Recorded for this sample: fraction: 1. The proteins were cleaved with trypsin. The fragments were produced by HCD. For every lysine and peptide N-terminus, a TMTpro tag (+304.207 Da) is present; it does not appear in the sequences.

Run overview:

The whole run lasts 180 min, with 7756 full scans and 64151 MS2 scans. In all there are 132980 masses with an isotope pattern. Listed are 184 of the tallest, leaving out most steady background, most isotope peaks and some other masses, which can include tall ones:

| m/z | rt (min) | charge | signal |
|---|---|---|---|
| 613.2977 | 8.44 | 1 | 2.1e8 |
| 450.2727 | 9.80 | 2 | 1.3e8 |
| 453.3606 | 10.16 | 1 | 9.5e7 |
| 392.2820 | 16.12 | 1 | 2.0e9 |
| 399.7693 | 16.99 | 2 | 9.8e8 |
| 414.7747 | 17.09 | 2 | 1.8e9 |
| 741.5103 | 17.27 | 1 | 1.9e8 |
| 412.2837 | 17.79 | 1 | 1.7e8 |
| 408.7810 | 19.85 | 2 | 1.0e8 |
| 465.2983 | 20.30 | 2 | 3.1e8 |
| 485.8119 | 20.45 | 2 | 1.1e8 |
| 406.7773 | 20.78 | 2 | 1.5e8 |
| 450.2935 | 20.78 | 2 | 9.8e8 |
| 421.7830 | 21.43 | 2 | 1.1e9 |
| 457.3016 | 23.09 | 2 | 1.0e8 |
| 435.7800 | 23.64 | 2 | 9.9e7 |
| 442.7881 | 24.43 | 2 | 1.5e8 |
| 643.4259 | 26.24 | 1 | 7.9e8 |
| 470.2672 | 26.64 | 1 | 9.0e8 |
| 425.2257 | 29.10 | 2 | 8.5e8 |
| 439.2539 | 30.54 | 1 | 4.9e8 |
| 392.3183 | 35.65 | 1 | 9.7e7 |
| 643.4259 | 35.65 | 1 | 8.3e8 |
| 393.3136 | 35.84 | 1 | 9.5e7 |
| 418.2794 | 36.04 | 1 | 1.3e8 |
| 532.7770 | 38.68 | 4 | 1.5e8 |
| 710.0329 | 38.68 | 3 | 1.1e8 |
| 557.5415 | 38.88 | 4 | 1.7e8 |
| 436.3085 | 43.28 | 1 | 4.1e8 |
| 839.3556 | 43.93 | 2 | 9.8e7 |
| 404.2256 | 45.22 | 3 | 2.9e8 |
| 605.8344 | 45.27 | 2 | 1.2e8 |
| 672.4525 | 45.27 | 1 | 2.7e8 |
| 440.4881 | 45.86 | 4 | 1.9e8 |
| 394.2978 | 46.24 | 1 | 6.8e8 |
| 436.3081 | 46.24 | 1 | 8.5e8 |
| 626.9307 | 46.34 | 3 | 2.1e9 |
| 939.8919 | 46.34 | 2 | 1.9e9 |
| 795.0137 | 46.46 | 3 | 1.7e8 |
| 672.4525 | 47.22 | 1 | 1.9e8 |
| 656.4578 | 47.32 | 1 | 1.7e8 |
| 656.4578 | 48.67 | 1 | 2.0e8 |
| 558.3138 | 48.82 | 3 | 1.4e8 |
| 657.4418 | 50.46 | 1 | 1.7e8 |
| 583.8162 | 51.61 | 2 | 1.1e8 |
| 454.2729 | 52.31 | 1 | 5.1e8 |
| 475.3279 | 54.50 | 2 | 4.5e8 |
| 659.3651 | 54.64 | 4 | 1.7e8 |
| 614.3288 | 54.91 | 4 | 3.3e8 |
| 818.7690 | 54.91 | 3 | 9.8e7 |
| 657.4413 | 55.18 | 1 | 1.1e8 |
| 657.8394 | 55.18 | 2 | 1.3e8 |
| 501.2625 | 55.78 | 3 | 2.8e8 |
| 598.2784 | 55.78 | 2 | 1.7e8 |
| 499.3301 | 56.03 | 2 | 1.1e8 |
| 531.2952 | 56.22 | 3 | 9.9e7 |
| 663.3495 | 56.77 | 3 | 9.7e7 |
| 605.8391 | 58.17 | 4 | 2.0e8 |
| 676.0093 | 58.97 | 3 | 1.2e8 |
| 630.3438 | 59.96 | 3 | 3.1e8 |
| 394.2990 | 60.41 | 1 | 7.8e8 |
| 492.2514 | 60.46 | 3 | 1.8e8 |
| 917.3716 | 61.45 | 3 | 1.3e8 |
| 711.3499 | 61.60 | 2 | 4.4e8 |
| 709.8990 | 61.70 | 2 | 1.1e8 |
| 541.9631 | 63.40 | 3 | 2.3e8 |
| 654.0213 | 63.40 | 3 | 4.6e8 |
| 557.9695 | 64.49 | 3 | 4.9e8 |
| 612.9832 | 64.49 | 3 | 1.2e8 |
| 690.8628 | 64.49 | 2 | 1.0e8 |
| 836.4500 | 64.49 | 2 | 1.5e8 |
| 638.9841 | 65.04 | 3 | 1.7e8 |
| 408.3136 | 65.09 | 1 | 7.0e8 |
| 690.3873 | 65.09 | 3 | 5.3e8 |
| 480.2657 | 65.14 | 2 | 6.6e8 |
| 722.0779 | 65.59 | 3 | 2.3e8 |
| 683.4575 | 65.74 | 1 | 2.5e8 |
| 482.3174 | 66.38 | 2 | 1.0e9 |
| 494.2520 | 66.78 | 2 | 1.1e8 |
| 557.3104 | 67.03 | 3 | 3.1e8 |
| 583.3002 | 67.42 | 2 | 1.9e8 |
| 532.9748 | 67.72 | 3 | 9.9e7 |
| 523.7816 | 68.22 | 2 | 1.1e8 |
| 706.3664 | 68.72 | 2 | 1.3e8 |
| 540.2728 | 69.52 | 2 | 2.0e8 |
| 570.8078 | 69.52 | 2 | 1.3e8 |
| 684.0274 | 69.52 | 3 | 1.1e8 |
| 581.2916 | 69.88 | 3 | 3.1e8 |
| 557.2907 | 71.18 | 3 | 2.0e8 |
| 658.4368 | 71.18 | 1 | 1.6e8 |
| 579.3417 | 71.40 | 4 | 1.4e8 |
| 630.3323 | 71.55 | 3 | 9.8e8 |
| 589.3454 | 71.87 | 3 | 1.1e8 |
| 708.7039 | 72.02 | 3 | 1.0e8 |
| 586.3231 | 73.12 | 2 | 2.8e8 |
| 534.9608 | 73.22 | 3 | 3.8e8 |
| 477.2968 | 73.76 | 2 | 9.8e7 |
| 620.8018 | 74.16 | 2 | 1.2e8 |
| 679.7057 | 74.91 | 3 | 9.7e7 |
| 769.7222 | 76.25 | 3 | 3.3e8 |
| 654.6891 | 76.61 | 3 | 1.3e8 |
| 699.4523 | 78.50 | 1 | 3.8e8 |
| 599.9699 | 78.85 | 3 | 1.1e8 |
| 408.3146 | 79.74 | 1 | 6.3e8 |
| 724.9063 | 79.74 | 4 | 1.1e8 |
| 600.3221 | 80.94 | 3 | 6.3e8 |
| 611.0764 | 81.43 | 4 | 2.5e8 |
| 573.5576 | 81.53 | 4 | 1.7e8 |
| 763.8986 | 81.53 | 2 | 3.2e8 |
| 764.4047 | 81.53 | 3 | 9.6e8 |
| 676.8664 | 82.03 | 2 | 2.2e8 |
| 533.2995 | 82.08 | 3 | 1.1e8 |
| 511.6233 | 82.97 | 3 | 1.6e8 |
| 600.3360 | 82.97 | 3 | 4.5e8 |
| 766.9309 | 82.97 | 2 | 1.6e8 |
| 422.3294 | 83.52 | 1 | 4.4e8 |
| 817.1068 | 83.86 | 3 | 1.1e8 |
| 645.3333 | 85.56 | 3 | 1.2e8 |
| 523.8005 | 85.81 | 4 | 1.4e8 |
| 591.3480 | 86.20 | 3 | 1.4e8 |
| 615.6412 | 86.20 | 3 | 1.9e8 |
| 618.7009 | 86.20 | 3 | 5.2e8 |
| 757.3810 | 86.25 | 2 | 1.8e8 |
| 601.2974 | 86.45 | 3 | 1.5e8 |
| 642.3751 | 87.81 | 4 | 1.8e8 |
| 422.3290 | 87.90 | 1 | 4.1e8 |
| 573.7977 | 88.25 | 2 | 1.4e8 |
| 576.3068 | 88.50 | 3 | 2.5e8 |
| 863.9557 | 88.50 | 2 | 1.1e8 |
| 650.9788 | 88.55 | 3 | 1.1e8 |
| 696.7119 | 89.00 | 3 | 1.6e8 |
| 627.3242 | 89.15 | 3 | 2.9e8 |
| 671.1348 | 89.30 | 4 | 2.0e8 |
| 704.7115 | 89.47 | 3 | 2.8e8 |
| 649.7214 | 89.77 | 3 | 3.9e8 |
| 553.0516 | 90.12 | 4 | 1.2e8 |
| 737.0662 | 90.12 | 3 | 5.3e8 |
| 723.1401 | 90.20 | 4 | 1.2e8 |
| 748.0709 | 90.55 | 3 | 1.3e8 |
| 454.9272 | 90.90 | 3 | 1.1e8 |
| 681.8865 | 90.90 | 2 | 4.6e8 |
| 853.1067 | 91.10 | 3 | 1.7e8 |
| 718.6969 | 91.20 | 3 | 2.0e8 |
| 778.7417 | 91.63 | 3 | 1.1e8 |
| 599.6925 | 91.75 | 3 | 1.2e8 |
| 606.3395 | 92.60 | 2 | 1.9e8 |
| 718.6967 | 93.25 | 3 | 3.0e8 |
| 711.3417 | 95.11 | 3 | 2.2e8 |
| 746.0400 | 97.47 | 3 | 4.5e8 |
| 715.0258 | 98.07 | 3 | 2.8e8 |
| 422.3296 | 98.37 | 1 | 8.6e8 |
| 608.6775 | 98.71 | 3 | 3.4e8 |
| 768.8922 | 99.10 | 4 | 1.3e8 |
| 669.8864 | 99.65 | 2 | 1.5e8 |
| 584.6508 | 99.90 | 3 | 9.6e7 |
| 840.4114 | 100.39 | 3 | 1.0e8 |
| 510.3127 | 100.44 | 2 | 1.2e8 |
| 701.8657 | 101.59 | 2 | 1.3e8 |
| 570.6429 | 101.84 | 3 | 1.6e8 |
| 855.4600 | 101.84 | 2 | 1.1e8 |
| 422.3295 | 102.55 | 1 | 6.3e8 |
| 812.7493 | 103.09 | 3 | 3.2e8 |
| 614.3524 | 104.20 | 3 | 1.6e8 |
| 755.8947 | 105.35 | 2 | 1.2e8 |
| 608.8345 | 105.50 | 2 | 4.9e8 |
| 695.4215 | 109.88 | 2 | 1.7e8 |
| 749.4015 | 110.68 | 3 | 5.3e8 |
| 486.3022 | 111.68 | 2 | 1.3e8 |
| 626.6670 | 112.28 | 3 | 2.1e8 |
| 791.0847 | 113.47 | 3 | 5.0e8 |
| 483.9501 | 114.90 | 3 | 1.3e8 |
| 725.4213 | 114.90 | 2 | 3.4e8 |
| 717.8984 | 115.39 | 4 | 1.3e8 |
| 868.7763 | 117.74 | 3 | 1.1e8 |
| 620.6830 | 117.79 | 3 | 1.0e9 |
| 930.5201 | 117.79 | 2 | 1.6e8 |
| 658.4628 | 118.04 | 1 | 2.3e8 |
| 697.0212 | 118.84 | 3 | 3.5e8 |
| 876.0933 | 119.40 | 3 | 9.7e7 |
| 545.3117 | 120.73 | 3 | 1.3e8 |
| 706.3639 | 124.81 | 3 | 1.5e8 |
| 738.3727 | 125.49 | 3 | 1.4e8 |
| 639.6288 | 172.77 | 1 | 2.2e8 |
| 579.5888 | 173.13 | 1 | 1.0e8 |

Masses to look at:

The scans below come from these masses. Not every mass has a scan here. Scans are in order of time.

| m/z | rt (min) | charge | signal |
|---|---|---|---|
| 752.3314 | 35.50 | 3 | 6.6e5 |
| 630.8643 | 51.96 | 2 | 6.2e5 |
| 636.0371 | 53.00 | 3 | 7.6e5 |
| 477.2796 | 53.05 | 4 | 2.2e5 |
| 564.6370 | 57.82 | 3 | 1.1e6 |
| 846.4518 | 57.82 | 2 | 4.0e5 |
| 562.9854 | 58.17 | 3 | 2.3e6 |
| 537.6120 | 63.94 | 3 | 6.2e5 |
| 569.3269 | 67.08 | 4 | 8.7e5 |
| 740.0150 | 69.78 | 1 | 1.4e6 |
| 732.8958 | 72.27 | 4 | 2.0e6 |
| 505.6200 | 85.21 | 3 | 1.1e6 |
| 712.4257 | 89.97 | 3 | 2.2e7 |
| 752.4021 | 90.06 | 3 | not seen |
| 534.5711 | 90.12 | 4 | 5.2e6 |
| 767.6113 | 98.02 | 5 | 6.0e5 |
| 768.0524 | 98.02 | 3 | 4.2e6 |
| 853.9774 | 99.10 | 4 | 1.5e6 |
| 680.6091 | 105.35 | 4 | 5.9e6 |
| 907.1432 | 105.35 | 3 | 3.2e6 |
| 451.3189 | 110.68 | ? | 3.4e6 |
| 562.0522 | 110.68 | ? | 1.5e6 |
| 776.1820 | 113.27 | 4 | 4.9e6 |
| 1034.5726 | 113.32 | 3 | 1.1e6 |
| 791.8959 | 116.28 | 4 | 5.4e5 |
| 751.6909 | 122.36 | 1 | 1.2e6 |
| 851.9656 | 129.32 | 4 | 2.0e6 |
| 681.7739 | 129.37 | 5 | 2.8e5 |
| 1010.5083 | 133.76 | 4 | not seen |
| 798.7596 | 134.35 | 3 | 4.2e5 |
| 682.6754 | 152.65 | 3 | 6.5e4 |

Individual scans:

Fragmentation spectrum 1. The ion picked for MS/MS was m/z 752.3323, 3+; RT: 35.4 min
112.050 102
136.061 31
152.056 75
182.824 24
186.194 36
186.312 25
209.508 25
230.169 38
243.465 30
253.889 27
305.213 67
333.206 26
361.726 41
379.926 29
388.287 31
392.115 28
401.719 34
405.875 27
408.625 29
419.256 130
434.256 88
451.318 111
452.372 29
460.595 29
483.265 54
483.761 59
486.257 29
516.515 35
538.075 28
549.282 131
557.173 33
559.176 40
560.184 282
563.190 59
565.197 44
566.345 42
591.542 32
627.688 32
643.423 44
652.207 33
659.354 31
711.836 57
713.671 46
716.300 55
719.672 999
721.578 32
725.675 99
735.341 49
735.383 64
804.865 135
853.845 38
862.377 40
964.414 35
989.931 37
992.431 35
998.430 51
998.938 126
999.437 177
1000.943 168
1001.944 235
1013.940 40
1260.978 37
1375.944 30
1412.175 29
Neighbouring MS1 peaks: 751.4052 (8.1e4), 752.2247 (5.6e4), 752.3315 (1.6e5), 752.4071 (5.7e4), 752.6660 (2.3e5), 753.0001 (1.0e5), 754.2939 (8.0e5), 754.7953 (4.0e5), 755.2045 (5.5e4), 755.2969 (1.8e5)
Matched peaks: 305.213 cleaved tag | 361.726 y3++ | 434.256 b1 | 451.318 y1 | 483.761 y5++ | 549.282 b2 | 566.345 y2 | 711.836 y9-H3PO4++ | 719.672 prec-H3PO4+++ | 735.341 b4 | 804.865 y11-H3PO4++ | 862.377 y12-H3PO4++
Best hit: EDGEES[+79.9663]EEEDRDK, probability 99%

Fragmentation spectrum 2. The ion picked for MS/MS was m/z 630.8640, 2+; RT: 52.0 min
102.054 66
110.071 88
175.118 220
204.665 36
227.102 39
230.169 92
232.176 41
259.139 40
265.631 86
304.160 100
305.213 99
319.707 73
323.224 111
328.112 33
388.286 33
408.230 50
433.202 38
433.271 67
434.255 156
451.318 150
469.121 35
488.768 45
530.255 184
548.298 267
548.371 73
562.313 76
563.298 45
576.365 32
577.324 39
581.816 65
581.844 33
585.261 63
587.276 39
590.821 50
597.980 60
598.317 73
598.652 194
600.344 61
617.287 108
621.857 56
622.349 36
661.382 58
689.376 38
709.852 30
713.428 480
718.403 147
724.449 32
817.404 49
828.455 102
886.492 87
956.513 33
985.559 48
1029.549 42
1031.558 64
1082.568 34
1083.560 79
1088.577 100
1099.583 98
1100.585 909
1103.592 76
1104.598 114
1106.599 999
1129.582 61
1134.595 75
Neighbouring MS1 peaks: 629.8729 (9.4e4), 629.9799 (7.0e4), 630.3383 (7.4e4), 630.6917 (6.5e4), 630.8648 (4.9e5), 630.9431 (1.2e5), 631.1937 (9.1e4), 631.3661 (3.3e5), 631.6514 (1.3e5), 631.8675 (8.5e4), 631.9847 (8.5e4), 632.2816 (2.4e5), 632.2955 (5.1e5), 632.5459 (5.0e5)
Matched peaks: 175.118 y1 | 259.139 y2-NH3 | 305.213 cleaved tag | 433.271 b1 | 548.298 b2 | 600.344 y6 | 621.857 prec-H2O++ | 622.349 prec-NH3++ | 661.382 b3 | 713.428 y7 | 718.403 b4 | 828.455 y8 | 886.492 b6 | 985.559 b7
Best hit: QDLGPAVTR, probability 99%

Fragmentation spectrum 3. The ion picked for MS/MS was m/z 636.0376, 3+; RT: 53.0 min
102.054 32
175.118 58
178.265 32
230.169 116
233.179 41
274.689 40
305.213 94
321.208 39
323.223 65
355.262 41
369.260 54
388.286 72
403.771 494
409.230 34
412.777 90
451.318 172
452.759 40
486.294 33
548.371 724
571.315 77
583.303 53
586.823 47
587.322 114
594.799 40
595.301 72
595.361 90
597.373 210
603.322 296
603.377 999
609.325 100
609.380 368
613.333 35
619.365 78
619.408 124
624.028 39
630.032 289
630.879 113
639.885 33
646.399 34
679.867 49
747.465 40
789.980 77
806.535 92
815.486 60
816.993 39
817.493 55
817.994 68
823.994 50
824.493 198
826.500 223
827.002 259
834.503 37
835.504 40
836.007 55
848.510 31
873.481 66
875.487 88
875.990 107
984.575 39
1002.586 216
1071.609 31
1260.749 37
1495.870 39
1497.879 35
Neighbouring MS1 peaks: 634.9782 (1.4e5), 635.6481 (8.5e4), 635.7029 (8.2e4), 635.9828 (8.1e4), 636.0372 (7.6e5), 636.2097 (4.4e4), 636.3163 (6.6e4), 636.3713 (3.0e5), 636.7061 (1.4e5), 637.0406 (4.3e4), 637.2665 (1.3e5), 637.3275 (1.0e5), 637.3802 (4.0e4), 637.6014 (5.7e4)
Matched peaks: 274.689 y2++ | 305.213 cleaved tag | 369.260 b1++ | 403.771 b2-H3PO4++ | 451.318 y1 | 452.759 b2++ | 548.371 y2 | 571.315 b5-H2O++ | 595.361 b6-H3PO4++ | 603.377 prec-H3PO4+++ | 619.408 y3 | 630.032 prec-H2O+++ | 630.879 b7-H3PO4++ | 679.867 b7++ | 747.465 y4 | 806.535 b2-H3PO4 | 848.510 y5 | 984.575 y7-H2O | 1002.586 y7 | 1071.609 y8-H3PO4 | 1260.749 b7-H3PO4
Best hit: KS[+79.9663]PGTQAPK, probability 99%

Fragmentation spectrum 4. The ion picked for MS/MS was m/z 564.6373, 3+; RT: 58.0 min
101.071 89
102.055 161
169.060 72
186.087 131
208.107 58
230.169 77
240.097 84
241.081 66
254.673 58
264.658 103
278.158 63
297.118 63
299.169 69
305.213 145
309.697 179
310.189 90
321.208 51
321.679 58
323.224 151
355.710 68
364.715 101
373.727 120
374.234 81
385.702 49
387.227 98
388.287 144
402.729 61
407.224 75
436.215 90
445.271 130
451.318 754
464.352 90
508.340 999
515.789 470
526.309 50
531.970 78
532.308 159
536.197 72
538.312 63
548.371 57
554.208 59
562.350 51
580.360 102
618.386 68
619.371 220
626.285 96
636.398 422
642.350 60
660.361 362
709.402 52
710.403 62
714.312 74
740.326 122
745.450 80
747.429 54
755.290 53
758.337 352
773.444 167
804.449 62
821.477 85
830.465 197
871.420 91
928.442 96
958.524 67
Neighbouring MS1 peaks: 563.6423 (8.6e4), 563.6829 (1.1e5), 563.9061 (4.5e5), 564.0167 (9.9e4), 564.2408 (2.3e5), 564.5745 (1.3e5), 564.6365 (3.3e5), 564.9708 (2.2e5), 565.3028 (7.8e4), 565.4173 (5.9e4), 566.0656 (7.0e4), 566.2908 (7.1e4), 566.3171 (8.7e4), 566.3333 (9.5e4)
Matched peaks: 101.071 Q immonium | 186.087 GQ internal | 254.673 y2++ | 299.169 LGQ internal | 305.213 cleaved tag | 310.189 y3-NH3++ | 402.729 y5-NH3++ | 445.271 b2-H3PO4 | 451.318 y1 | 508.340 y2 | 618.386 y3-H2O | 619.371 y3-NH3 | 626.285 b3-H2O | 636.398 y3 | 660.361 b4-H3PO4 | 740.326 b4-H2O | 747.429 y4-NH3 | 758.337 b4 | 773.444 b5-H3PO4 | 804.449 y5-NH3 | 821.477 y5 | 830.465 b6-H3PO4 | 871.420 b5 | 928.442 b6 | 958.524 b7-H3PO4
Best hit: S[+79.9663]ATNLGQQGK, probability 98%

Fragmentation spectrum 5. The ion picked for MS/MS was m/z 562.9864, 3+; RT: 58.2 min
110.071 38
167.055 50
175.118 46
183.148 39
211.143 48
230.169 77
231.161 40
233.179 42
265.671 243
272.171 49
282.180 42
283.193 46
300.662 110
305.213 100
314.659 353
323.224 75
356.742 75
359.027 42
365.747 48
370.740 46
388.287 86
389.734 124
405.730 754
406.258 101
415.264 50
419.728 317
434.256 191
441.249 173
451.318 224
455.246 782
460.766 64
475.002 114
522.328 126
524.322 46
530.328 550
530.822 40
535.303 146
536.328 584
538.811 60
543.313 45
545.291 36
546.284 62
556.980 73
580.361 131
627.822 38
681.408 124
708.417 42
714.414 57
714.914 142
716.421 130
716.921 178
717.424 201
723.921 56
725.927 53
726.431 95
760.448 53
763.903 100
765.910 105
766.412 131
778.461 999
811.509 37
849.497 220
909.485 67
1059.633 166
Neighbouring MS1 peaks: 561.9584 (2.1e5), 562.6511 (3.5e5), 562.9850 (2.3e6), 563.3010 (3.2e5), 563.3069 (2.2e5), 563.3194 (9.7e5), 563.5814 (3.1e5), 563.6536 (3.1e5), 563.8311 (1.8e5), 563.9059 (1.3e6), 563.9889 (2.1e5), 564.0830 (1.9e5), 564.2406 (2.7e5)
Matched peaks: 183.148 PL-CO internal | 211.143 PL internal | 231.161 b1++ | 265.671 b2-H3PO4++ | 282.180 PLA internal | 305.213 cleaved tag | 314.659 b2++ | 370.740 b4-H3PO4++ | 389.734 y4++ | 406.258 b5-H3PO4++ | 419.728 b4++ | 451.318 y1 | 455.246 b5++ | 545.291 b7-H2O++ | 556.980 prec-H2O+++ | 580.361 y2 | 681.408 y3 | 760.448 y4-H2O | 778.461 y4 | 811.509 b5-H3PO4 | 849.497 y5 | 909.485 b5 | 1059.633 y7
Best hit: RS[+79.9663]PLAPTEK, probability 99%

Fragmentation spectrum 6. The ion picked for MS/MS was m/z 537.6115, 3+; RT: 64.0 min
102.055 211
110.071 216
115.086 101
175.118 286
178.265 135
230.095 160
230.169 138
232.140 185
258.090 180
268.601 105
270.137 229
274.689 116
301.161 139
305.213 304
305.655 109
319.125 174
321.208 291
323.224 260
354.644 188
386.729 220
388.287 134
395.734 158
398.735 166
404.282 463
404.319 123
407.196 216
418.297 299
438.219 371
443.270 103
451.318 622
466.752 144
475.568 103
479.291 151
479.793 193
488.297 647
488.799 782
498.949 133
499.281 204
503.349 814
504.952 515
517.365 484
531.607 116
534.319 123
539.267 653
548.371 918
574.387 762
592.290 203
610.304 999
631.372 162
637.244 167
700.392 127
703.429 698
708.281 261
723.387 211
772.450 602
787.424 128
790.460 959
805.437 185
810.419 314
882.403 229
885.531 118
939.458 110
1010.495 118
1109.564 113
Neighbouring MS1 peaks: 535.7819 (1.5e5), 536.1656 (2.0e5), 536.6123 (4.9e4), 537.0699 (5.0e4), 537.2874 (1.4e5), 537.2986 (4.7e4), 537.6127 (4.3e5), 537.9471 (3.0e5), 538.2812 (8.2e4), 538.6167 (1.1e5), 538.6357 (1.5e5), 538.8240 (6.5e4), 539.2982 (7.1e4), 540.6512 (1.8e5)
Matched peaks: 102.055 E immonium | 110.071 H immonium | 175.118 y1 | 232.140 y2 | 268.601 y4++ | 270.137 y5-H3PO4++ | 301.161 y3-H3PO4 | 305.213 cleaved tag | 305.655 y6-H3PO4++ | 319.125 y5++ | 354.644 y6++ | 404.282 b1 | 438.219 y4-H3PO4 | 503.349 b2 | 504.952 prec-H3PO4+++ | 531.607 prec-H2O+++ | 539.267 y5-H3PO4 | 574.387 b3 | 610.304 y6-H3PO4 | 637.244 y5 | 703.429 b4 | 708.281 y6 | 723.387 y7-H3PO4 | 772.450 b5-H2O | 790.460 b5 | 810.419 y8-H3PO4 | 885.531 b6-H2O | 939.458 y9-H3PO4 | 1010.495 y10-H3PO4 | 1109.564 y11-H3PO4
Best hit: VVAESLATHS[+79.9663]GR, probability 99%

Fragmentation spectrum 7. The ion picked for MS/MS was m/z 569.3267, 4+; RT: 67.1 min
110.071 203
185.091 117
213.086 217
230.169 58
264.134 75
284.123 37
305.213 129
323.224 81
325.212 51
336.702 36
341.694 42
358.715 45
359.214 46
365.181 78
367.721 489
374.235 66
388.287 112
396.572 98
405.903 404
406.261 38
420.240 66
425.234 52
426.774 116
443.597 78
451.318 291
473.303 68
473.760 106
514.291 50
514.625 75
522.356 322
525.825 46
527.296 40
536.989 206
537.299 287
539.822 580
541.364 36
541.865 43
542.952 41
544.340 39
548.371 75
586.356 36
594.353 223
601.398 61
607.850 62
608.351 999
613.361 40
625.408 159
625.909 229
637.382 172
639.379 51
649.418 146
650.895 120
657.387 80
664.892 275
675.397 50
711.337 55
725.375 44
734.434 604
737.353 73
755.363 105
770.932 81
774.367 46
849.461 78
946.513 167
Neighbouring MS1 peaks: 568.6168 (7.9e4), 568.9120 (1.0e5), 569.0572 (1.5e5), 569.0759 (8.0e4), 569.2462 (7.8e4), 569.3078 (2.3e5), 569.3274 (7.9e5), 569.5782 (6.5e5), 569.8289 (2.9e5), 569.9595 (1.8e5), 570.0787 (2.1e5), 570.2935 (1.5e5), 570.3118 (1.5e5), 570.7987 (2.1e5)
Matched peaks: 110.071 H immonium | 185.091 PD-CO internal | 213.086 PD internal | 284.123 PDA internal | 305.213 cleaved tag | 358.715 y4-H2O++ | 367.721 y4++ | 405.903 b5+++ | 420.240 b1 | 425.234 y5++ | 426.774 b2++ | 443.597 b6+++ | 451.318 y1 | 473.760 y6++ | 514.291 b8+++ | 514.625 b8+++ isotope | 522.356 y2 | 539.822 b4++ | 608.351 b5++ | 637.382 y3 | 664.892 b6++ | 734.434 y4 | 770.932 b8++ | 849.461 y5 | 946.513 y6
Best hit: DKPEHIPDPDAK, probability 99%

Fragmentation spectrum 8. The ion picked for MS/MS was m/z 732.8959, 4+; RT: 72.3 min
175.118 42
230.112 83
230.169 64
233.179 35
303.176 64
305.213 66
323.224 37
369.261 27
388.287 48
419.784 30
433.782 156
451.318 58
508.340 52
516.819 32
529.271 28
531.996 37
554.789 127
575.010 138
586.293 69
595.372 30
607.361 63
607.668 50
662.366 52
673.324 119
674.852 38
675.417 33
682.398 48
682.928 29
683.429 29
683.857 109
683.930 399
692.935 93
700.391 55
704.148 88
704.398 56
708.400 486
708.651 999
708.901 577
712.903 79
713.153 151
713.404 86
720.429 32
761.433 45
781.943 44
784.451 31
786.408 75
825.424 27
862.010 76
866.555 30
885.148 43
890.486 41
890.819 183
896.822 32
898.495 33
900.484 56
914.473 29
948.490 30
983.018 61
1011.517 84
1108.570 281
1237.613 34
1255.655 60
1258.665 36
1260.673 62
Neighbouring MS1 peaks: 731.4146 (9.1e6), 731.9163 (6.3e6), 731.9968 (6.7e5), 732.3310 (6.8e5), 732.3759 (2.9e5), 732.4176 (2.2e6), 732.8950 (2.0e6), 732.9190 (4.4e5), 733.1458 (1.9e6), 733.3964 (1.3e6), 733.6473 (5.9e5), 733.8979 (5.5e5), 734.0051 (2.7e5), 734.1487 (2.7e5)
Matched peaks: 175.118 y1 | 303.176 y3 | 305.213 cleaved tag | 369.261 b1++ | 433.782 b2++ | 516.819 b4-H3PO4++ | 529.271 y5 | 554.789 y11++ | 586.293 y6 | 607.668 b7+++ | 673.324 y7 | 708.400 prec-H3PO4++++ | 708.651 prec-H3PO4++++ isotope | 708.901 prec-H3PO4++++ 2nd isotope | 786.408 y8 | 862.010 b7-H3PO4++ | 866.555 b2 | 914.473 y9 | 983.018 y16-H3PO4++ | 1011.517 y10 | 1108.570 y11 | 1237.613 y12
Best hit: KEPS[+79.9663]KEEPPQLSGPEAGR, probability 98%

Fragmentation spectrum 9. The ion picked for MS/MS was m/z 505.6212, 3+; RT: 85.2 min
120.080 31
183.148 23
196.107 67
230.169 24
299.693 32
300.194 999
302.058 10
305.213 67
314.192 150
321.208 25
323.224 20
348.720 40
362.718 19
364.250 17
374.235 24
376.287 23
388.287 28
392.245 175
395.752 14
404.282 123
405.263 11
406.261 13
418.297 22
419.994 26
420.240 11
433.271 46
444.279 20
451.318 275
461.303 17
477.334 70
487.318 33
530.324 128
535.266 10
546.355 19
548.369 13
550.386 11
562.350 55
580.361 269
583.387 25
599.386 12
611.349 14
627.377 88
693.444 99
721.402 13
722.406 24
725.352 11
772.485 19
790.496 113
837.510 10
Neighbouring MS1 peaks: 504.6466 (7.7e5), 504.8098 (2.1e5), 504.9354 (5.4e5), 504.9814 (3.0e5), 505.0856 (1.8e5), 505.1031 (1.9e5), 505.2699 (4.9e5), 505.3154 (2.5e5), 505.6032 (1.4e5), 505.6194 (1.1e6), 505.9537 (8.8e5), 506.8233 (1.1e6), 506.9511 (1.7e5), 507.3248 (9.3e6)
Matched peaks: 305.213 cleaved tag | 376.287 a1 | 395.752 y4++ | 404.282 b1 | 444.279 y5++ | 451.318 y1 | 461.303 b2 | 530.324 b3-H3PO4 | 562.350 y2-H2O | 580.361 y2 | 627.377 b4-H3PO4 | 693.444 y3 | 725.352 b4 | 772.485 y4-H2O | 790.496 y4 | 837.510 b6-H3PO4
Best hit: VGS[+79.9663]PPLEK, probability 99%

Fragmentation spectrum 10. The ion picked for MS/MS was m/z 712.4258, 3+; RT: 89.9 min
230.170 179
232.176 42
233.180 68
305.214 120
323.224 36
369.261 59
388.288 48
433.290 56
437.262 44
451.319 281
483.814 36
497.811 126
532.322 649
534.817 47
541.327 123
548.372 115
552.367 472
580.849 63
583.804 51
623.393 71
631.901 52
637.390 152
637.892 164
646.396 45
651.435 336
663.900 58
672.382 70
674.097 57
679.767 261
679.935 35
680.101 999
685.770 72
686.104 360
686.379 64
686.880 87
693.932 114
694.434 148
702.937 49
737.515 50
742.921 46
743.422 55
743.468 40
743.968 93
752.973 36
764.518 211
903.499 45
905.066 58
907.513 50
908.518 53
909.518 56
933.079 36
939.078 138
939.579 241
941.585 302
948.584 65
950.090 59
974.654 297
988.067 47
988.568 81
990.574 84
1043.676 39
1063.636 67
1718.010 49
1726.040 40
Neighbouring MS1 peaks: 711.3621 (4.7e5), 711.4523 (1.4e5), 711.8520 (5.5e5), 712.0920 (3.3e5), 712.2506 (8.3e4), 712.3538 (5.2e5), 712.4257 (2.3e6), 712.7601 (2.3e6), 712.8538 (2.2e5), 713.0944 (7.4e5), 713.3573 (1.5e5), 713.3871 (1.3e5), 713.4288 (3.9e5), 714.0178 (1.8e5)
Matched peaks: 305.214 cleaved tag | 369.261 b1++ | 433.290 b2++ | 451.319 y1 | 497.811 b3++ | 532.322 b4-H3PO4++ | 552.367 y2 | 580.849 b5-H3PO4++ | 637.390 b6-H3PO4++ | 637.892 b6-H3PO4++ isotope | 651.435 y3 | 679.767 prec-H3PO4+++ | 686.379 b6++ | 686.880 b6++ isotope | 693.932 b7-H3PO4++ | 694.434 b7-H3PO4++ isotope | 737.515 b1 | 742.921 b7++ | 743.422 b7++ isotope | 743.468 b8-H3PO4++ | 764.518 y4 | 974.654 y6 | 1043.676 y7-H3PO4 | 1063.636 b4-H3PO4
Best hit: KQES[+79.9663]PLLVTK, probability 99%

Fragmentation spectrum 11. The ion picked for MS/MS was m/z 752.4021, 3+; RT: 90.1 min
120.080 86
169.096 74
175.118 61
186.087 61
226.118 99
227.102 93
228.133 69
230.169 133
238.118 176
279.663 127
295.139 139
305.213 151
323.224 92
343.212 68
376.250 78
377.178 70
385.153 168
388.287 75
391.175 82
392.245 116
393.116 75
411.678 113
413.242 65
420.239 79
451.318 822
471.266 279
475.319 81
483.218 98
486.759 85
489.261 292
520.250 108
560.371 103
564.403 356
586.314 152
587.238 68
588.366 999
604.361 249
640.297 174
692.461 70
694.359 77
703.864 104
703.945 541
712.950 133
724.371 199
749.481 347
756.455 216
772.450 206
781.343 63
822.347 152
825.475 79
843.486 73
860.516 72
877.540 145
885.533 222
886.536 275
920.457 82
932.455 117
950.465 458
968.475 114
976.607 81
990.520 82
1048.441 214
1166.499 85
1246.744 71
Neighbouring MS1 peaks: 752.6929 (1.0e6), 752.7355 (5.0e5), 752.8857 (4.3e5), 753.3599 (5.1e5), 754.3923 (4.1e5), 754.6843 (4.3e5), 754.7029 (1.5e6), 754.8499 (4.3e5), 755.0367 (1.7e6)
Matched peaks: 305.213 cleaved tag | 392.245 a1 | 420.239 b1 | 451.318 y1 | 483.218 PPSSN internal | 489.261 b2-H3PO4 | 564.403 y2 | 586.314 b3-H3PO4 | 587.238 b2 | 692.461 y3 | 749.481 y4 | 781.343 b4 | 860.516 y5-NH3 | 877.540 y5 | 976.607 y6 | 1166.499 b8
Best hit: DS[+79.9663]PPPSSNIVQGQIK, probability 99%

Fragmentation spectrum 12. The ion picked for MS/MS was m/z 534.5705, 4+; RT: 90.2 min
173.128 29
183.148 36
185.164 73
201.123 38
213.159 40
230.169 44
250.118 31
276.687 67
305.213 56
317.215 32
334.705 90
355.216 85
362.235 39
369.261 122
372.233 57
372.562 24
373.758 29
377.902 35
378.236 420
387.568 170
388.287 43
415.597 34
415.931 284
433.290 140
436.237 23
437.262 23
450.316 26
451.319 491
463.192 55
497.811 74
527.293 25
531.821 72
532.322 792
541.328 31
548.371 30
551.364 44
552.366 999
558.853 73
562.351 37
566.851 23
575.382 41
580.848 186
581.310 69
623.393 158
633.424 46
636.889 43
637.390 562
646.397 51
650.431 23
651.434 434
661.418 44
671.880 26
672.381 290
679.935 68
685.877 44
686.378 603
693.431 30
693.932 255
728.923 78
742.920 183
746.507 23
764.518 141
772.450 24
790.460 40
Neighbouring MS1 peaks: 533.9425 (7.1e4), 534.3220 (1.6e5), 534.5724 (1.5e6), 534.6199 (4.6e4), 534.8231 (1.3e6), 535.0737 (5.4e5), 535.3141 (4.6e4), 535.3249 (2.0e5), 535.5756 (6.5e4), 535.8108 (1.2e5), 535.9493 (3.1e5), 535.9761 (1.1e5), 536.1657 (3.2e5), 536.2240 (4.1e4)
Same neutral mass as scan 10, at another charge and at about the same time. The peaks in common include that scan's b2++, b3++, b6++, b7++, y1, y2, y3 and y4.
Matched peaks: 173.128 VT-CO internal | 185.164 LV-CO internal | 201.123 VT internal | 213.159 LV internal | 276.687 y2++ | 305.213 cleaved tag | 317.215 y3-H2O++ | 369.261 b1++ | 373.758 y4-H2O++ | 433.290 b2++ | 451.319 y1 | 497.811 b3++ | 532.322 b4-H3PO4++ | 552.366 y2 | 580.848 b5-H3PO4++ | 581.310 b4++ | 633.424 y3-H2O | 637.390 b6-H3PO4++ | 651.434 y3 | 686.378 b6++ | 693.932 b7-H3PO4++ | 742.920 b7++ | 746.507 y4-H2O | 764.518 y4
Best hit: KQES[+79.9663]PLLVTK, probability 99%

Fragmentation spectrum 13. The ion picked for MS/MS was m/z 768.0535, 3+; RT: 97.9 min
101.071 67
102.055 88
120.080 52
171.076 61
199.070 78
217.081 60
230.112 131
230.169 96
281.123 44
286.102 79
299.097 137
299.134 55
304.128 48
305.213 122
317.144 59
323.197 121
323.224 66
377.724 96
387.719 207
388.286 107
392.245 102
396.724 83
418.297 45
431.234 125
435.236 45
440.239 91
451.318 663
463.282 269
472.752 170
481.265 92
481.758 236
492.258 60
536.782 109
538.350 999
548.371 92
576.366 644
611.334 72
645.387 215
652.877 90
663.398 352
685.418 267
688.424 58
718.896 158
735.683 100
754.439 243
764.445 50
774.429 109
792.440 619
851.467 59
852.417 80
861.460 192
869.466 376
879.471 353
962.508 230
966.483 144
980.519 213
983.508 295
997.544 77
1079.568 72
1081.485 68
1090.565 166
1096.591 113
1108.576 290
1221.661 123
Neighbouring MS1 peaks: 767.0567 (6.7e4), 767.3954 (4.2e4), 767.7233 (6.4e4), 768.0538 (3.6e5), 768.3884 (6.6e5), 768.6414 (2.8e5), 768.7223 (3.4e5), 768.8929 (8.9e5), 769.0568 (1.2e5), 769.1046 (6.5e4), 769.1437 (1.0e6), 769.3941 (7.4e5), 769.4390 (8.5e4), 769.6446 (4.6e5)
Matched peaks: 101.071 Q immonium | 102.055 E immonium | 120.080 F immonium | 199.070 SE-H2O internal | 217.081 SE internal | 230.112 TQ internal | 299.134 STQ-H2O internal | 305.213 cleaved tag | 317.144 STQ internal | 377.724 y4-H3PO4++ | 392.245 b1 | 435.236 y5-H3PO4++ | 451.318 y1 | 463.282 b2 | 492.258 y6-H3PO4++ | 538.350 y2 | 548.371 a3 | 576.366 b3 | 645.387 b4-H2O | 663.398 b4 | 685.418 y3 | 754.439 y4-H3PO4 | 764.445 a5 | 774.429 b5-H2O | 792.440 b5 | 852.417 y4 | 861.460 b6-H2O | 869.466 y5-H3PO4 | 879.471 b6 | 962.508 b7-H2O | 980.519 b7 | 983.508 y6-H3PO4 | 1081.485 y6 | 1090.565 b8-H2O | 1096.591 y7-H3PO4 | 1108.576 b8 | 1221.661 b9
Best hit: SALSESTQLNDS[+79.9663]FSK, probability 99%

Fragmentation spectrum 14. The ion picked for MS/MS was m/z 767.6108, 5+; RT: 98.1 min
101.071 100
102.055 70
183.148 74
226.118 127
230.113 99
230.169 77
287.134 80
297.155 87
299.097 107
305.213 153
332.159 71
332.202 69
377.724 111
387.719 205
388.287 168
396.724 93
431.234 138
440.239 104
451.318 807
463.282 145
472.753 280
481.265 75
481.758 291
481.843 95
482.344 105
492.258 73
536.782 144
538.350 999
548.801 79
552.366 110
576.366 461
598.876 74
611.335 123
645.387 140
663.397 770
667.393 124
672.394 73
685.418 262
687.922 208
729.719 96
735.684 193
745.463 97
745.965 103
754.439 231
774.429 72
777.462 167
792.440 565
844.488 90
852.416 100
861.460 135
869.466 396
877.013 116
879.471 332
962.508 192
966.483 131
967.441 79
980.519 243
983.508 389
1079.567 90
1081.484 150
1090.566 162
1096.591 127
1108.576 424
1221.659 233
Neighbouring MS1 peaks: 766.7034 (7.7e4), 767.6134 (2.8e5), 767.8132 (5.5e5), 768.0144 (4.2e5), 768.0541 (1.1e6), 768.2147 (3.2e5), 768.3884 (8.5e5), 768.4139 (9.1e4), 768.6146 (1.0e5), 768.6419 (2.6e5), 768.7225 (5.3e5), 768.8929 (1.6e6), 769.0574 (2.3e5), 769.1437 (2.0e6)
Matched peaks: 102.055 E immonium | 305.213 cleaved tag | 451.318 y1 | 538.350 y2 | 663.397 y6-H2O++ | 667.393 y3 | 672.394 y6++
Best hit: PGTPGEGMLSSDLDRISTEELPKM[+15.9949]ESK with an M+1 precursor, probability 15%; else ASITDVASQ[+0.9840]VSVVSMSQLWEDSVLTVTFPK, probability 10%; else ASITDVASQVSVVSMSQ[+0.9840]LWEDSVLTVTFPK, probability 10%

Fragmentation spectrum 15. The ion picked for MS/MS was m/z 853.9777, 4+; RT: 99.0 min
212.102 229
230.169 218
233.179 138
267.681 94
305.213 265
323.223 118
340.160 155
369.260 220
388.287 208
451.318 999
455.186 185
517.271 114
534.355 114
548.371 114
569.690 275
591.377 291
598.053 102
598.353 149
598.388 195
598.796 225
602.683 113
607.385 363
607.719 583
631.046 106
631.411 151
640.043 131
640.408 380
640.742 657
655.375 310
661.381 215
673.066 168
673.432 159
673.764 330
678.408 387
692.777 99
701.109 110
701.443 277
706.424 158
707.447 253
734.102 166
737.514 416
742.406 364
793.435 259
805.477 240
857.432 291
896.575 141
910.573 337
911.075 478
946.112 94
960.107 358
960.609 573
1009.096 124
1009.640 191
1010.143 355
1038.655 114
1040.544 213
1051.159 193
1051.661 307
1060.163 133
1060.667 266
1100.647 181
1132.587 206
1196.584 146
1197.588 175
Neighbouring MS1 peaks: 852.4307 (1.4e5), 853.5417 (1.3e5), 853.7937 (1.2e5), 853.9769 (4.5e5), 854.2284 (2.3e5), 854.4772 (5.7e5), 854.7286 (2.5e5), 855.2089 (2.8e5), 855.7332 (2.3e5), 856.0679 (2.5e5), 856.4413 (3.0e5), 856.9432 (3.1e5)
Matched peaks: 305.213 cleaved tag | 340.160 PNQ internal | 369.260 b1++ | 451.318 y1 | 455.186 PNQD internal | 534.355 y2-CH4SO | 591.377 y3-CH4SO | 598.353 y2 | 598.796 y8++ | 640.043 b8+++ | 655.375 y3 | 673.066 b9+++ | 678.408 y4-CH4SO | 737.514 b1 | 742.406 y4 | 793.435 y5-CH4SO | 857.432 y5 | 910.573 b8-H3PO4++ | 911.075 b8-H3PO4++ isotope | 960.107 b9-H3PO4++ | 960.609 b9-H3PO4++ isotope | 1009.096 b9++ | 1009.640 b10-H3PO4++ | 1010.143 b10-H3PO4++ isotope | 1060.163 b11-H3PO4++ | 1060.667 b11-H3PO4++ isotope | 1100.647 b11-NH3++ | 1132.587 y8-CH4SO | 1196.584 y8 | 1197.588 y8 isotope
Best hit: KPKLS[+79.9663]EEIVVTPNQDSGM[+15.9949]K, probability 90%

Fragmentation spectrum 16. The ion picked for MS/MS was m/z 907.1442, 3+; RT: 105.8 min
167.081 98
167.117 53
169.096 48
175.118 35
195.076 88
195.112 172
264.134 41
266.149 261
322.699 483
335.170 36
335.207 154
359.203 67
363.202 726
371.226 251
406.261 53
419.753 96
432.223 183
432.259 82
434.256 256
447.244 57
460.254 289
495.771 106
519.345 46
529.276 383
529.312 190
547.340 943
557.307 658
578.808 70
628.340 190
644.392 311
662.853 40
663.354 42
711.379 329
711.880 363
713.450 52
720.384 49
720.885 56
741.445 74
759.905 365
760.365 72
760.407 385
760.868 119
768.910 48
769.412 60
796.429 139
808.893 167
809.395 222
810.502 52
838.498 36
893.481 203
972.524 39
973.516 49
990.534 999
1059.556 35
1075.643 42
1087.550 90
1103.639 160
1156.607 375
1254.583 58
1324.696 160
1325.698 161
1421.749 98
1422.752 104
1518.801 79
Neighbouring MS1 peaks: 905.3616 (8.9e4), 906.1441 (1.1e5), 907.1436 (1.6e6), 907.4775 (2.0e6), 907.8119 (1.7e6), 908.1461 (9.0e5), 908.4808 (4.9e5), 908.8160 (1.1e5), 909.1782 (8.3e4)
Matched peaks: 167.117 PP-CO internal | 169.096 PA internal | 175.118 y1 | 195.112 PP internal | 266.149 y5++ | 359.203 y3 | 363.202 PPPA internal | 406.261 a1 | 434.256 b1 | 447.244 y9++ | 460.254 y4 | 495.771 y10++ | 519.345 a2 | 547.340 b2 | 557.307 PPPPPA internal | 578.808 y12-H3PO4++ | 628.340 y6 | 644.392 b3 | 662.853 y14-H3PO4++ | 663.354 y14-H3PO4++ isotope | 711.379 y15-H3PO4++ | 711.880 y15-H3PO4++ isotope | 713.450 a4 | 741.445 b4 | 759.905 y16-H3PO4++ | 760.365 y15++ | 760.407 y16-H3PO4++ isotope | 760.868 y15++ isotope | 796.429 y8 | 808.893 y16++ | 809.395 y16++ isotope | 810.502 a5 | 838.498 b5 | 893.481 y9 | 972.524 y10-H2O | 973.516 y10-NH3 | 990.534 y10 | 1059.556 y11-H3PO4 | 1075.643 a8 | 1103.639 b8 | 1156.607 y12-H3PO4 | 1254.583 y12 | 1324.696 y14-H3PO4 | 1325.698 y14-H3PO4 isotope | 1421.749 y15-H3PO4 | 1422.752 y15-H3PO4 isotope | 1518.801 y16-H3PO4
Best hit: ELPPPPPAPPPAPS[+79.9663]PPPAPATPSR, probability 99%

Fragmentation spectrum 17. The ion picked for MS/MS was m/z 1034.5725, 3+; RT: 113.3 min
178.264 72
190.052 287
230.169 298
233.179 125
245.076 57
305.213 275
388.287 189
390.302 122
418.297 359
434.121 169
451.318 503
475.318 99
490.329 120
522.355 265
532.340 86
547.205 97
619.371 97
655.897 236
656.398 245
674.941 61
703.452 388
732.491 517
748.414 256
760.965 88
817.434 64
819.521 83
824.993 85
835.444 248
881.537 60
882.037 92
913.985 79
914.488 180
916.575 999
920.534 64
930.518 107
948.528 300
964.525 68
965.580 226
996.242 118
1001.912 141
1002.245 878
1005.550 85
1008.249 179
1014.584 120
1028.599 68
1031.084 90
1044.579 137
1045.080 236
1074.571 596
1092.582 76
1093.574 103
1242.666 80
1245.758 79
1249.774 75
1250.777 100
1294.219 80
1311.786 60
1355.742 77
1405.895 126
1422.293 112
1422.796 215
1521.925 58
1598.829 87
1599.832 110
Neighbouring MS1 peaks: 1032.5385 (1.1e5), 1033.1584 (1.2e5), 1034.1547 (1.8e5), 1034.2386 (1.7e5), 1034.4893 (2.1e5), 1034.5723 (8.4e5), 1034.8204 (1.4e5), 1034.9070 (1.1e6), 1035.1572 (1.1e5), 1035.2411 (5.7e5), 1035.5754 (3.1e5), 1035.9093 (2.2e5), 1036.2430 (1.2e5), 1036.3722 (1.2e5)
Matched peaks: 305.213 cleaved tag | 390.302 a1 | 418.297 b1 | 451.318 y1 | 475.318 b2 | 490.329 GK internal | 522.355 y2 | 532.340 b3 | 619.371 b4 | 674.941 y7++ | 703.452 y8++ | 732.491 y4 | 748.414 b5 | 760.965 y9++ | 817.434 b6-H2O | 819.521 y5 | 824.993 y10++ | 835.444 b6 | 881.537 y11++ | 882.037 y11++ isotope | 916.575 y6 | 920.534 a7 | 930.518 b7-H2O | 948.528 b7 | 965.580 y13++ | 1001.912 prec-H3PO4+++ | 1005.550 b8 | 1028.599 y15-H3PO4++ | 1044.579 b16-H3PO4++ | 1045.080 b16-H3PO4++ isotope | 1074.571 b9-H3PO4 | 1093.574 b16++ | 1242.666 b11-H3PO4 | 1355.742 b12-H3PO4 | 1405.895 y8 | 1598.829 b14-H3PO4 | 1599.832 b14-H3PO4 isotope
Best hit: LGGSESIGS[+79.9663]PALQDGKPSPLAK, probability 98%

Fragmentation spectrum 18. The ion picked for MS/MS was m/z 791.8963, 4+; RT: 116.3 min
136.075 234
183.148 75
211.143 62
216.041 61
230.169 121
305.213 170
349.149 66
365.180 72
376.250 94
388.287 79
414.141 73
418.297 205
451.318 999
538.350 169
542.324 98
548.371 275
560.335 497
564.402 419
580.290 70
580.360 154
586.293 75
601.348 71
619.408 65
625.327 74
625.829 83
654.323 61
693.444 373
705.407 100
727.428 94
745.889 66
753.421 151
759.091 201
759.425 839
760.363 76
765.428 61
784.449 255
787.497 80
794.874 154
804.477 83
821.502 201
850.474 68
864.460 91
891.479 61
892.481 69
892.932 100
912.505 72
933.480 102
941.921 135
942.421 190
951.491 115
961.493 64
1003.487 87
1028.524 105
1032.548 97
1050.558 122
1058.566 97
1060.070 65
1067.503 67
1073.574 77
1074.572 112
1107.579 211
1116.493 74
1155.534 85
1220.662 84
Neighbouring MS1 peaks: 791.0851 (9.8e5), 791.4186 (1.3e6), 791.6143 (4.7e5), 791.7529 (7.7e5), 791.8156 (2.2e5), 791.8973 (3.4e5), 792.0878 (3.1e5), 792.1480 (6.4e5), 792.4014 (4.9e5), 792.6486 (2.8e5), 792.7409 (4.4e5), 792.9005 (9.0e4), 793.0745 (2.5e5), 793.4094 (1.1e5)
Matched peaks: 136.075 Y immonium | 305.213 cleaved tag | 349.149 YAN internal | 376.250 b1 | 451.318 y1 | 560.335 y7++ | 564.402 y2 | 654.323 b9++ | 693.444 y3 | 760.363 b11++ | 794.874 b12-H3PO4++ | 804.477 y4-NH3 | 821.502 y4 | 892.932 b14-H3PO4++ | 941.921 b14++ | 942.421 b14++ isotope
Best hit: ATT[+79.9663]PPNQGRPDS[+79.9663]PVYANLQELK, probability 80%; else AT[+79.9663]TPPNQGRPDS[+79.9663]PVYANLQELK, probability 10%

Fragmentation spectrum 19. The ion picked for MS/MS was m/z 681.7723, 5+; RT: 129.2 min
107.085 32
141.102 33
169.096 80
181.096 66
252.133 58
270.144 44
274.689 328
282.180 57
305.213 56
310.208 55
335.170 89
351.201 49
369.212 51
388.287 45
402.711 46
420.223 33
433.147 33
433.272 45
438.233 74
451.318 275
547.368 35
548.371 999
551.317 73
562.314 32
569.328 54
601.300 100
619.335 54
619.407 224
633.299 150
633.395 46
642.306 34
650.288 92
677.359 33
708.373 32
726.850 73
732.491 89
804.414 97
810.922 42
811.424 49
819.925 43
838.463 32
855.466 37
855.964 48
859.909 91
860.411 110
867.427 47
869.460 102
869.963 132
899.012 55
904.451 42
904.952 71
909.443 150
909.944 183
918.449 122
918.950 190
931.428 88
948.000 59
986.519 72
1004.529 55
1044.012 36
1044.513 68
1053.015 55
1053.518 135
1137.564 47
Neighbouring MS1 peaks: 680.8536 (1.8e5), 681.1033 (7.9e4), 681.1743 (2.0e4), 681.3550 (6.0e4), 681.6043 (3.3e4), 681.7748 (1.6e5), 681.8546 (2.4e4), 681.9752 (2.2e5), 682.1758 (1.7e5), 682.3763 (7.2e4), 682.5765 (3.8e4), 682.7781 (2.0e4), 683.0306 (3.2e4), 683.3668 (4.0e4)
Matched peaks: 141.102 AP-CO internal | 169.096 AP internal | 252.133 PTA-H2O internal | 270.144 PTA internal | 274.689 y2++ | 282.180 PAL internal | 305.213 cleaved tag | 310.208 y3++ | 369.212 VPTA internal | 433.272 b1 | 438.233 PTAPA internal | 451.318 y1 | 548.371 y2 | 551.317 PTAPAL internal | 562.314 b2 | 569.328 PALSSI internal | 619.335 b3 | 619.407 y3 | 677.359 b10-H3PO4++ | 732.491 y4 | 804.414 b5 | 819.925 b13-H3PO4++ | 859.909 b13-H2O++ | 860.411 b13-H2O++ isotope | 869.460 b14-H3PO4++ | 869.963 b14-H3PO4++ isotope | 909.443 b14-H2O++ | 909.944 b14-NH3++ | 918.449 b14++ | 918.950 b14++ isotope | 986.519 b7-H3PO4 | 1044.012 b17-H2O++ | 1044.513 b17-NH3++ | 1053.015 b17++ | 1053.518 b17++ isotope
Best hit: QEGGQIS[+79.9663]PNRPTSVPTAPALSSIIAPK, probability 60%; else QEGGQISPNRPTS[+79.9663]VPTAPALSSIIAPK, probability 20%; else QEGGQISPNRPT[+79.9663]SVPTAPALSSIIAPK, probability 10%

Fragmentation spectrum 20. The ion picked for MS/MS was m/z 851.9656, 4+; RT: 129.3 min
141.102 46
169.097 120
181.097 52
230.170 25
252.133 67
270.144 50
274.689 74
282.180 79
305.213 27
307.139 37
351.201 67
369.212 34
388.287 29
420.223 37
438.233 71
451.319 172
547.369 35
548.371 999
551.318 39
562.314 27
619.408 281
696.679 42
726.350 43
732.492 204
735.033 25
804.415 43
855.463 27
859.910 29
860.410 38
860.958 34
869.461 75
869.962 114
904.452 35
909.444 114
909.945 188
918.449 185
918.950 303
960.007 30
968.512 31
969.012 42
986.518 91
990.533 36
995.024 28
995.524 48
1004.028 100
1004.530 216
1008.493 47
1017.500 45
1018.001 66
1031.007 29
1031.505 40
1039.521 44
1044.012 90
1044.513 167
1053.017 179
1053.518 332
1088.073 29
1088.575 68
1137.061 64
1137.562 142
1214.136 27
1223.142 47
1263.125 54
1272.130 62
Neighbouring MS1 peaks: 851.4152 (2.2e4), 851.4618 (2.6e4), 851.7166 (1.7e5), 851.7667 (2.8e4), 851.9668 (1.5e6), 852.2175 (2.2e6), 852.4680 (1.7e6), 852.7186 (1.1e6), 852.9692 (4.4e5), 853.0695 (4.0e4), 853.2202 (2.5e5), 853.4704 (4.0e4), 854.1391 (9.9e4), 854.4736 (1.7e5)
Matched peaks: 141.102 AP-CO internal | 169.097 AP internal | 252.133 PTA-H2O internal | 270.144 PTA internal | 274.689 y2++ | 282.180 PAL internal | 305.213 cleaved tag | 369.212 VPTA internal | 438.233 PTAPA internal | 451.319 y1 | 548.371 y2 | 551.318 PTAPAL internal | 562.314 b2 | 619.408 y3 | 726.350 b10++ | 732.492 y4 | 804.415 b5 | 859.910 b13-H2O++ | 860.410 b13-NH3++ | 869.461 b14-H3PO4++ | 869.962 b14-H3PO4++ isotope | 909.444 b14-H2O++ | 909.945 b14-NH3++ | 918.449 b14++ | 918.950 b14++ isotope | 968.512 b16-H3PO4++ | 969.012 b16-H3PO4++ isotope | 986.518 b7-H3PO4 | 1004.028 b17-H3PO4++ | 1004.530 b17-H3PO4++ isotope | 1008.493 b16-H2O++ | 1017.500 b16++ | 1018.001 b16++ isotope | 1044.012 b17-H2O++ | 1044.513 b17-NH3++ | 1053.017 b17++ | 1053.518 b17++ isotope | 1088.073 b19-H3PO4++ | 1088.575 b19-H3PO4++ isotope | 1137.061 b19++ | 1137.562 b19++ isotope | 1272.130 b22-NH3++
Best hit: QEGGQIS[+79.9663]PNRPTSVPTAPALSSIIAPK, probability 45%; else QEGGQISPNRPTS[+79.9663]VPTAPALSSIIAPK, probability 25%; else QEGGQISPNRPT[+79.9663]SVPTAPALSSIIAPK, probability 15%

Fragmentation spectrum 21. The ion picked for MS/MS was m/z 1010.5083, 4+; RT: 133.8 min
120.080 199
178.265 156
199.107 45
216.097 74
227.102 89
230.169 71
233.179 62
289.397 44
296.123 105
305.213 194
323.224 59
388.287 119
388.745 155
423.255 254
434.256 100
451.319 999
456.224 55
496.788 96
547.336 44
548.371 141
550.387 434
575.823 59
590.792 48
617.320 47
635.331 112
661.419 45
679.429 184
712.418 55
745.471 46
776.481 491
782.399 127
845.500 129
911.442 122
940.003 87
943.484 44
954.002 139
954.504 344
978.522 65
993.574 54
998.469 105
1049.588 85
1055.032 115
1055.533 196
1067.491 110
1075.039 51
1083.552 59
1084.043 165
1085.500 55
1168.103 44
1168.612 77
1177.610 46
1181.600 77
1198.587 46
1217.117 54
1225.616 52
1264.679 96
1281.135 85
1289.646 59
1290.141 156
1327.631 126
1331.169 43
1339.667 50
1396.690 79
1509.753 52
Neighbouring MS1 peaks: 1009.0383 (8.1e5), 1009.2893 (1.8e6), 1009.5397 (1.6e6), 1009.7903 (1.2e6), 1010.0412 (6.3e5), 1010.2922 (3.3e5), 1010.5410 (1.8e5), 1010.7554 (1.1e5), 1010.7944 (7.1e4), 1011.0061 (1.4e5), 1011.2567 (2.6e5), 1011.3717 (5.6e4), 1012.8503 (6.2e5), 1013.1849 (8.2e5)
Matched peaks: 120.080 F immonium | 199.107 PE-CO internal | 216.097 NT internal | 227.102 PE internal | 305.213 cleaved tag | 388.745 y4++ | 423.255 y5-H3PO4++ | 434.256 b1 | 451.319 y1 | 496.788 y6-H3PO4++ | 550.387 y2 | 575.823 y8-H3PO4++ | 617.320 b3-H2O | 635.331 b3 | 661.419 y3-H2O | 679.429 y3 | 776.481 y4 | 782.399 b4 | 845.500 y5-H3PO4 | 911.442 b5 | 943.484 y5 | 954.002 b11++ | 998.469 b6 | 1049.588 y7-H3PO4 | 1055.032 b13++ | 1055.533 b13++ isotope | 1067.491 b7-H2O | 1075.039 b14-NH3++ | 1083.552 b14++ | 1085.500 b7 | 1181.600 b16++ | 1198.587 b8 | 1264.679 y9-H3PO4 | 1281.135 b18-NH3++ | 1289.646 b18++ | 1290.141 b18++ isotope | 1327.631 b9
Best hit: ENSFESSLEFKN[+0.9840]SGPVSEVNTGFS[+79.9663]PEVK, probability 85%

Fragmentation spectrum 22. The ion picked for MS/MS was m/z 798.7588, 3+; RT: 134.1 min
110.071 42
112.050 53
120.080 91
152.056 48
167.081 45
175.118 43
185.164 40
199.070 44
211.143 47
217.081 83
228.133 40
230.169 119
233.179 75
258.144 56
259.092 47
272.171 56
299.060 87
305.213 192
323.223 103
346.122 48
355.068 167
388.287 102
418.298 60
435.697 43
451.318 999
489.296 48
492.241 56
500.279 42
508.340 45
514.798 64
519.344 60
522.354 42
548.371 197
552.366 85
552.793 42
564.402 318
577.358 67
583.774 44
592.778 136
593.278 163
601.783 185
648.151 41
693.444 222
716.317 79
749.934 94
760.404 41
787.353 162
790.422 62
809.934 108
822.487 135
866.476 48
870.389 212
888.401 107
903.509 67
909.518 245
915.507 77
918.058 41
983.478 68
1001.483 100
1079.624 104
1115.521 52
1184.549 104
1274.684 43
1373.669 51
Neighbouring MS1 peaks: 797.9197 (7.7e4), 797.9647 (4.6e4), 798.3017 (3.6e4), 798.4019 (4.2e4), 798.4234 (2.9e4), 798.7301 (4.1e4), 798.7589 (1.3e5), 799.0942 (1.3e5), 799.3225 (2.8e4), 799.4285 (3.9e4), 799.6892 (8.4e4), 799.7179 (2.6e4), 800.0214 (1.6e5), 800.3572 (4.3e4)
Matched peaks: 199.070 SE-H2O internal | 217.081 SE internal | 228.133 LN internal | 258.144 SLG internal | 259.092 EE internal | 305.213 cleaved tag | 346.122 SEE internal | 451.318 y1 | 489.296 b2-H3PO4 | 564.402 y2 | 693.444 y3 | 716.317 b3 | 787.353 b4 | 790.422 b5-H3PO4 | 822.487 y4 | 870.389 b5-H2O | 888.401 b5 | 903.509 b6-H3PO4 | 909.518 y5 | 983.478 b6-H2O | 1001.483 b6 | 1079.624 y7 | 1115.521 b7 | 1184.549 b8-H2O | 1274.684 b10-H3PO4
Best hit: TT[+79.9663]EATLNSLGISEELK, probability 70%; else T[+79.9663]TEATLNSLGISEELK, probability 30%

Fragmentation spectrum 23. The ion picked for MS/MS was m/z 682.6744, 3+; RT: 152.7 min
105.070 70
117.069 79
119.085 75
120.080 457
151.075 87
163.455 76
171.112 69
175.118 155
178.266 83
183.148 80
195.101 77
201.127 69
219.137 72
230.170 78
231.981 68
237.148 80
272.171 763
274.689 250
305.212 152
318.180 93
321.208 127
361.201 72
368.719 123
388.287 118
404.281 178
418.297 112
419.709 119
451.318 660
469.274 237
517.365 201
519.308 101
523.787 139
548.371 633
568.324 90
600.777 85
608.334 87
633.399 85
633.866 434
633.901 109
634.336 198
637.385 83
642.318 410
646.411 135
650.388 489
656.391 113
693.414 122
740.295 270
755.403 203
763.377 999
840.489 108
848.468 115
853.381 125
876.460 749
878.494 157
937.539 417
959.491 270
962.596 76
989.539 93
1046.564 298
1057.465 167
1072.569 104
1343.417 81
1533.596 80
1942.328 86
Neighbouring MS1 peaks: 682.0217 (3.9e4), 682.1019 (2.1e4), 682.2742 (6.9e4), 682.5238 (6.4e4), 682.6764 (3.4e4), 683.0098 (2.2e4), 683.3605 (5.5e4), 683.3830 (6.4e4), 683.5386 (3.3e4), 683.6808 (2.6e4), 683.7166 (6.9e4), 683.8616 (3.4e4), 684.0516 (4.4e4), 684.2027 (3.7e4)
Matched peaks: 120.080 F immonium | 171.112 LG internal | 175.118 y1 | 272.171 y2 | 305.212 cleaved tag | 318.180 LGF internal | 404.281 b1 | 519.308 b2 | 634.336 b3 | 642.318 y11++ | 740.295 y6 | 755.403 y7-H3PO4 | 763.377 b4 | 848.468 a5 | 853.381 y7 | 876.460 b5 | 959.491 y9-H3PO4 | 989.539 b6 | 1046.564 b7 | 1057.465 y9 | 1072.569 y10-H3PO4
Best hit: VDDEILGFISEAT[+79.9663]PR, probability 90%; else VDDEILGFIS[+79.9663]EATPR, probability 5%

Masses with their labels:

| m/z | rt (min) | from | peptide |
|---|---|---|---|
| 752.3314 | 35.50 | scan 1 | EDGEES[+79.9663]EEEDRDK |
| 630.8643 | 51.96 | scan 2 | QDLGPAVTR |
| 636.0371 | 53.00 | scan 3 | KS[+79.9663]PGTQAPK |
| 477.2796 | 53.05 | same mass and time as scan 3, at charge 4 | KS[+79.9663]PGTQAPK |
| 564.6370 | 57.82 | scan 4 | S[+79.9663]ATNLGQQGK |
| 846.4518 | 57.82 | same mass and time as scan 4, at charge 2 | S[+79.9663]ATNLGQQGK |
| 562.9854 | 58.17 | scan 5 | RS[+79.9663]PLAPTEK |
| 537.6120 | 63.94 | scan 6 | VVAESLATHS[+79.9663]GR |
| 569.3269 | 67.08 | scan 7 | DKPEHIPDPDAK |
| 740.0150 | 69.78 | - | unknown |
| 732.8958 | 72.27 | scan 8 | KEPS[+79.9663]KEEPPQLSGPEAGR |
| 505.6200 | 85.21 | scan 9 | VGS[+79.9663]PPLEK |
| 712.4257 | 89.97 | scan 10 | KQES[+79.9663]PLLVTK |
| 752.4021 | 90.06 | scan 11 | DS[+79.9663]PPPSSNIVQGQIK |
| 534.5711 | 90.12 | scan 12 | KQES[+79.9663]PLLVTK |
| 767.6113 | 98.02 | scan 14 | PGTPGEGMLSSDLDRISTEELPKM[+15.9949]ESK with an M+1 precursor (only a guess) |
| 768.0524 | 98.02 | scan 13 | SALSESTQLNDS[+79.9663]FSK |
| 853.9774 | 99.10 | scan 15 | KPKLS[+79.9663]EEIVVTPNQDSGM[+15.9949]K |
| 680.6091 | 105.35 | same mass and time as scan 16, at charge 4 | ELPPPPPAPPPAPS[+79.9663]PPPAPATPSR |
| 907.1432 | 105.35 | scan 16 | ELPPPPPAPPPAPS[+79.9663]PPPAPATPSR |
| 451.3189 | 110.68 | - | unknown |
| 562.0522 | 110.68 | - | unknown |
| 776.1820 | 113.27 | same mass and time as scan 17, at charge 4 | LGGSESIGS[+79.9663]PALQDGKPSPLAK |
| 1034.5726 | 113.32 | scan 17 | LGGSESIGS[+79.9663]PALQDGKPSPLAK |
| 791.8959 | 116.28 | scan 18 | ATT[+79.9663]PPNQGRPDS[+79.9663]PVYANLQELK (site uncertain) |
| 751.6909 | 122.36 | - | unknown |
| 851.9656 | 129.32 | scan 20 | QEGGQIS[+79.9663]PNRPTSVPTAPALSSIIAPK (site uncertain) |
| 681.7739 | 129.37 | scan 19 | QEGGQIS[+79.9663]PNRPTSVPTAPALSSIIAPK (site uncertain) |
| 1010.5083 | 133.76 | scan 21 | ENSFESSLEFKN[+0.9840]SGPVSEVNTGFS[+79.9663]PEVK |
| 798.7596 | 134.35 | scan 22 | TT[+79.9663]EATLNSLGISEELK (site uncertain) |
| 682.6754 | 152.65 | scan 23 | VDDEILGFISEAT[+79.9663]PR (site uncertain) |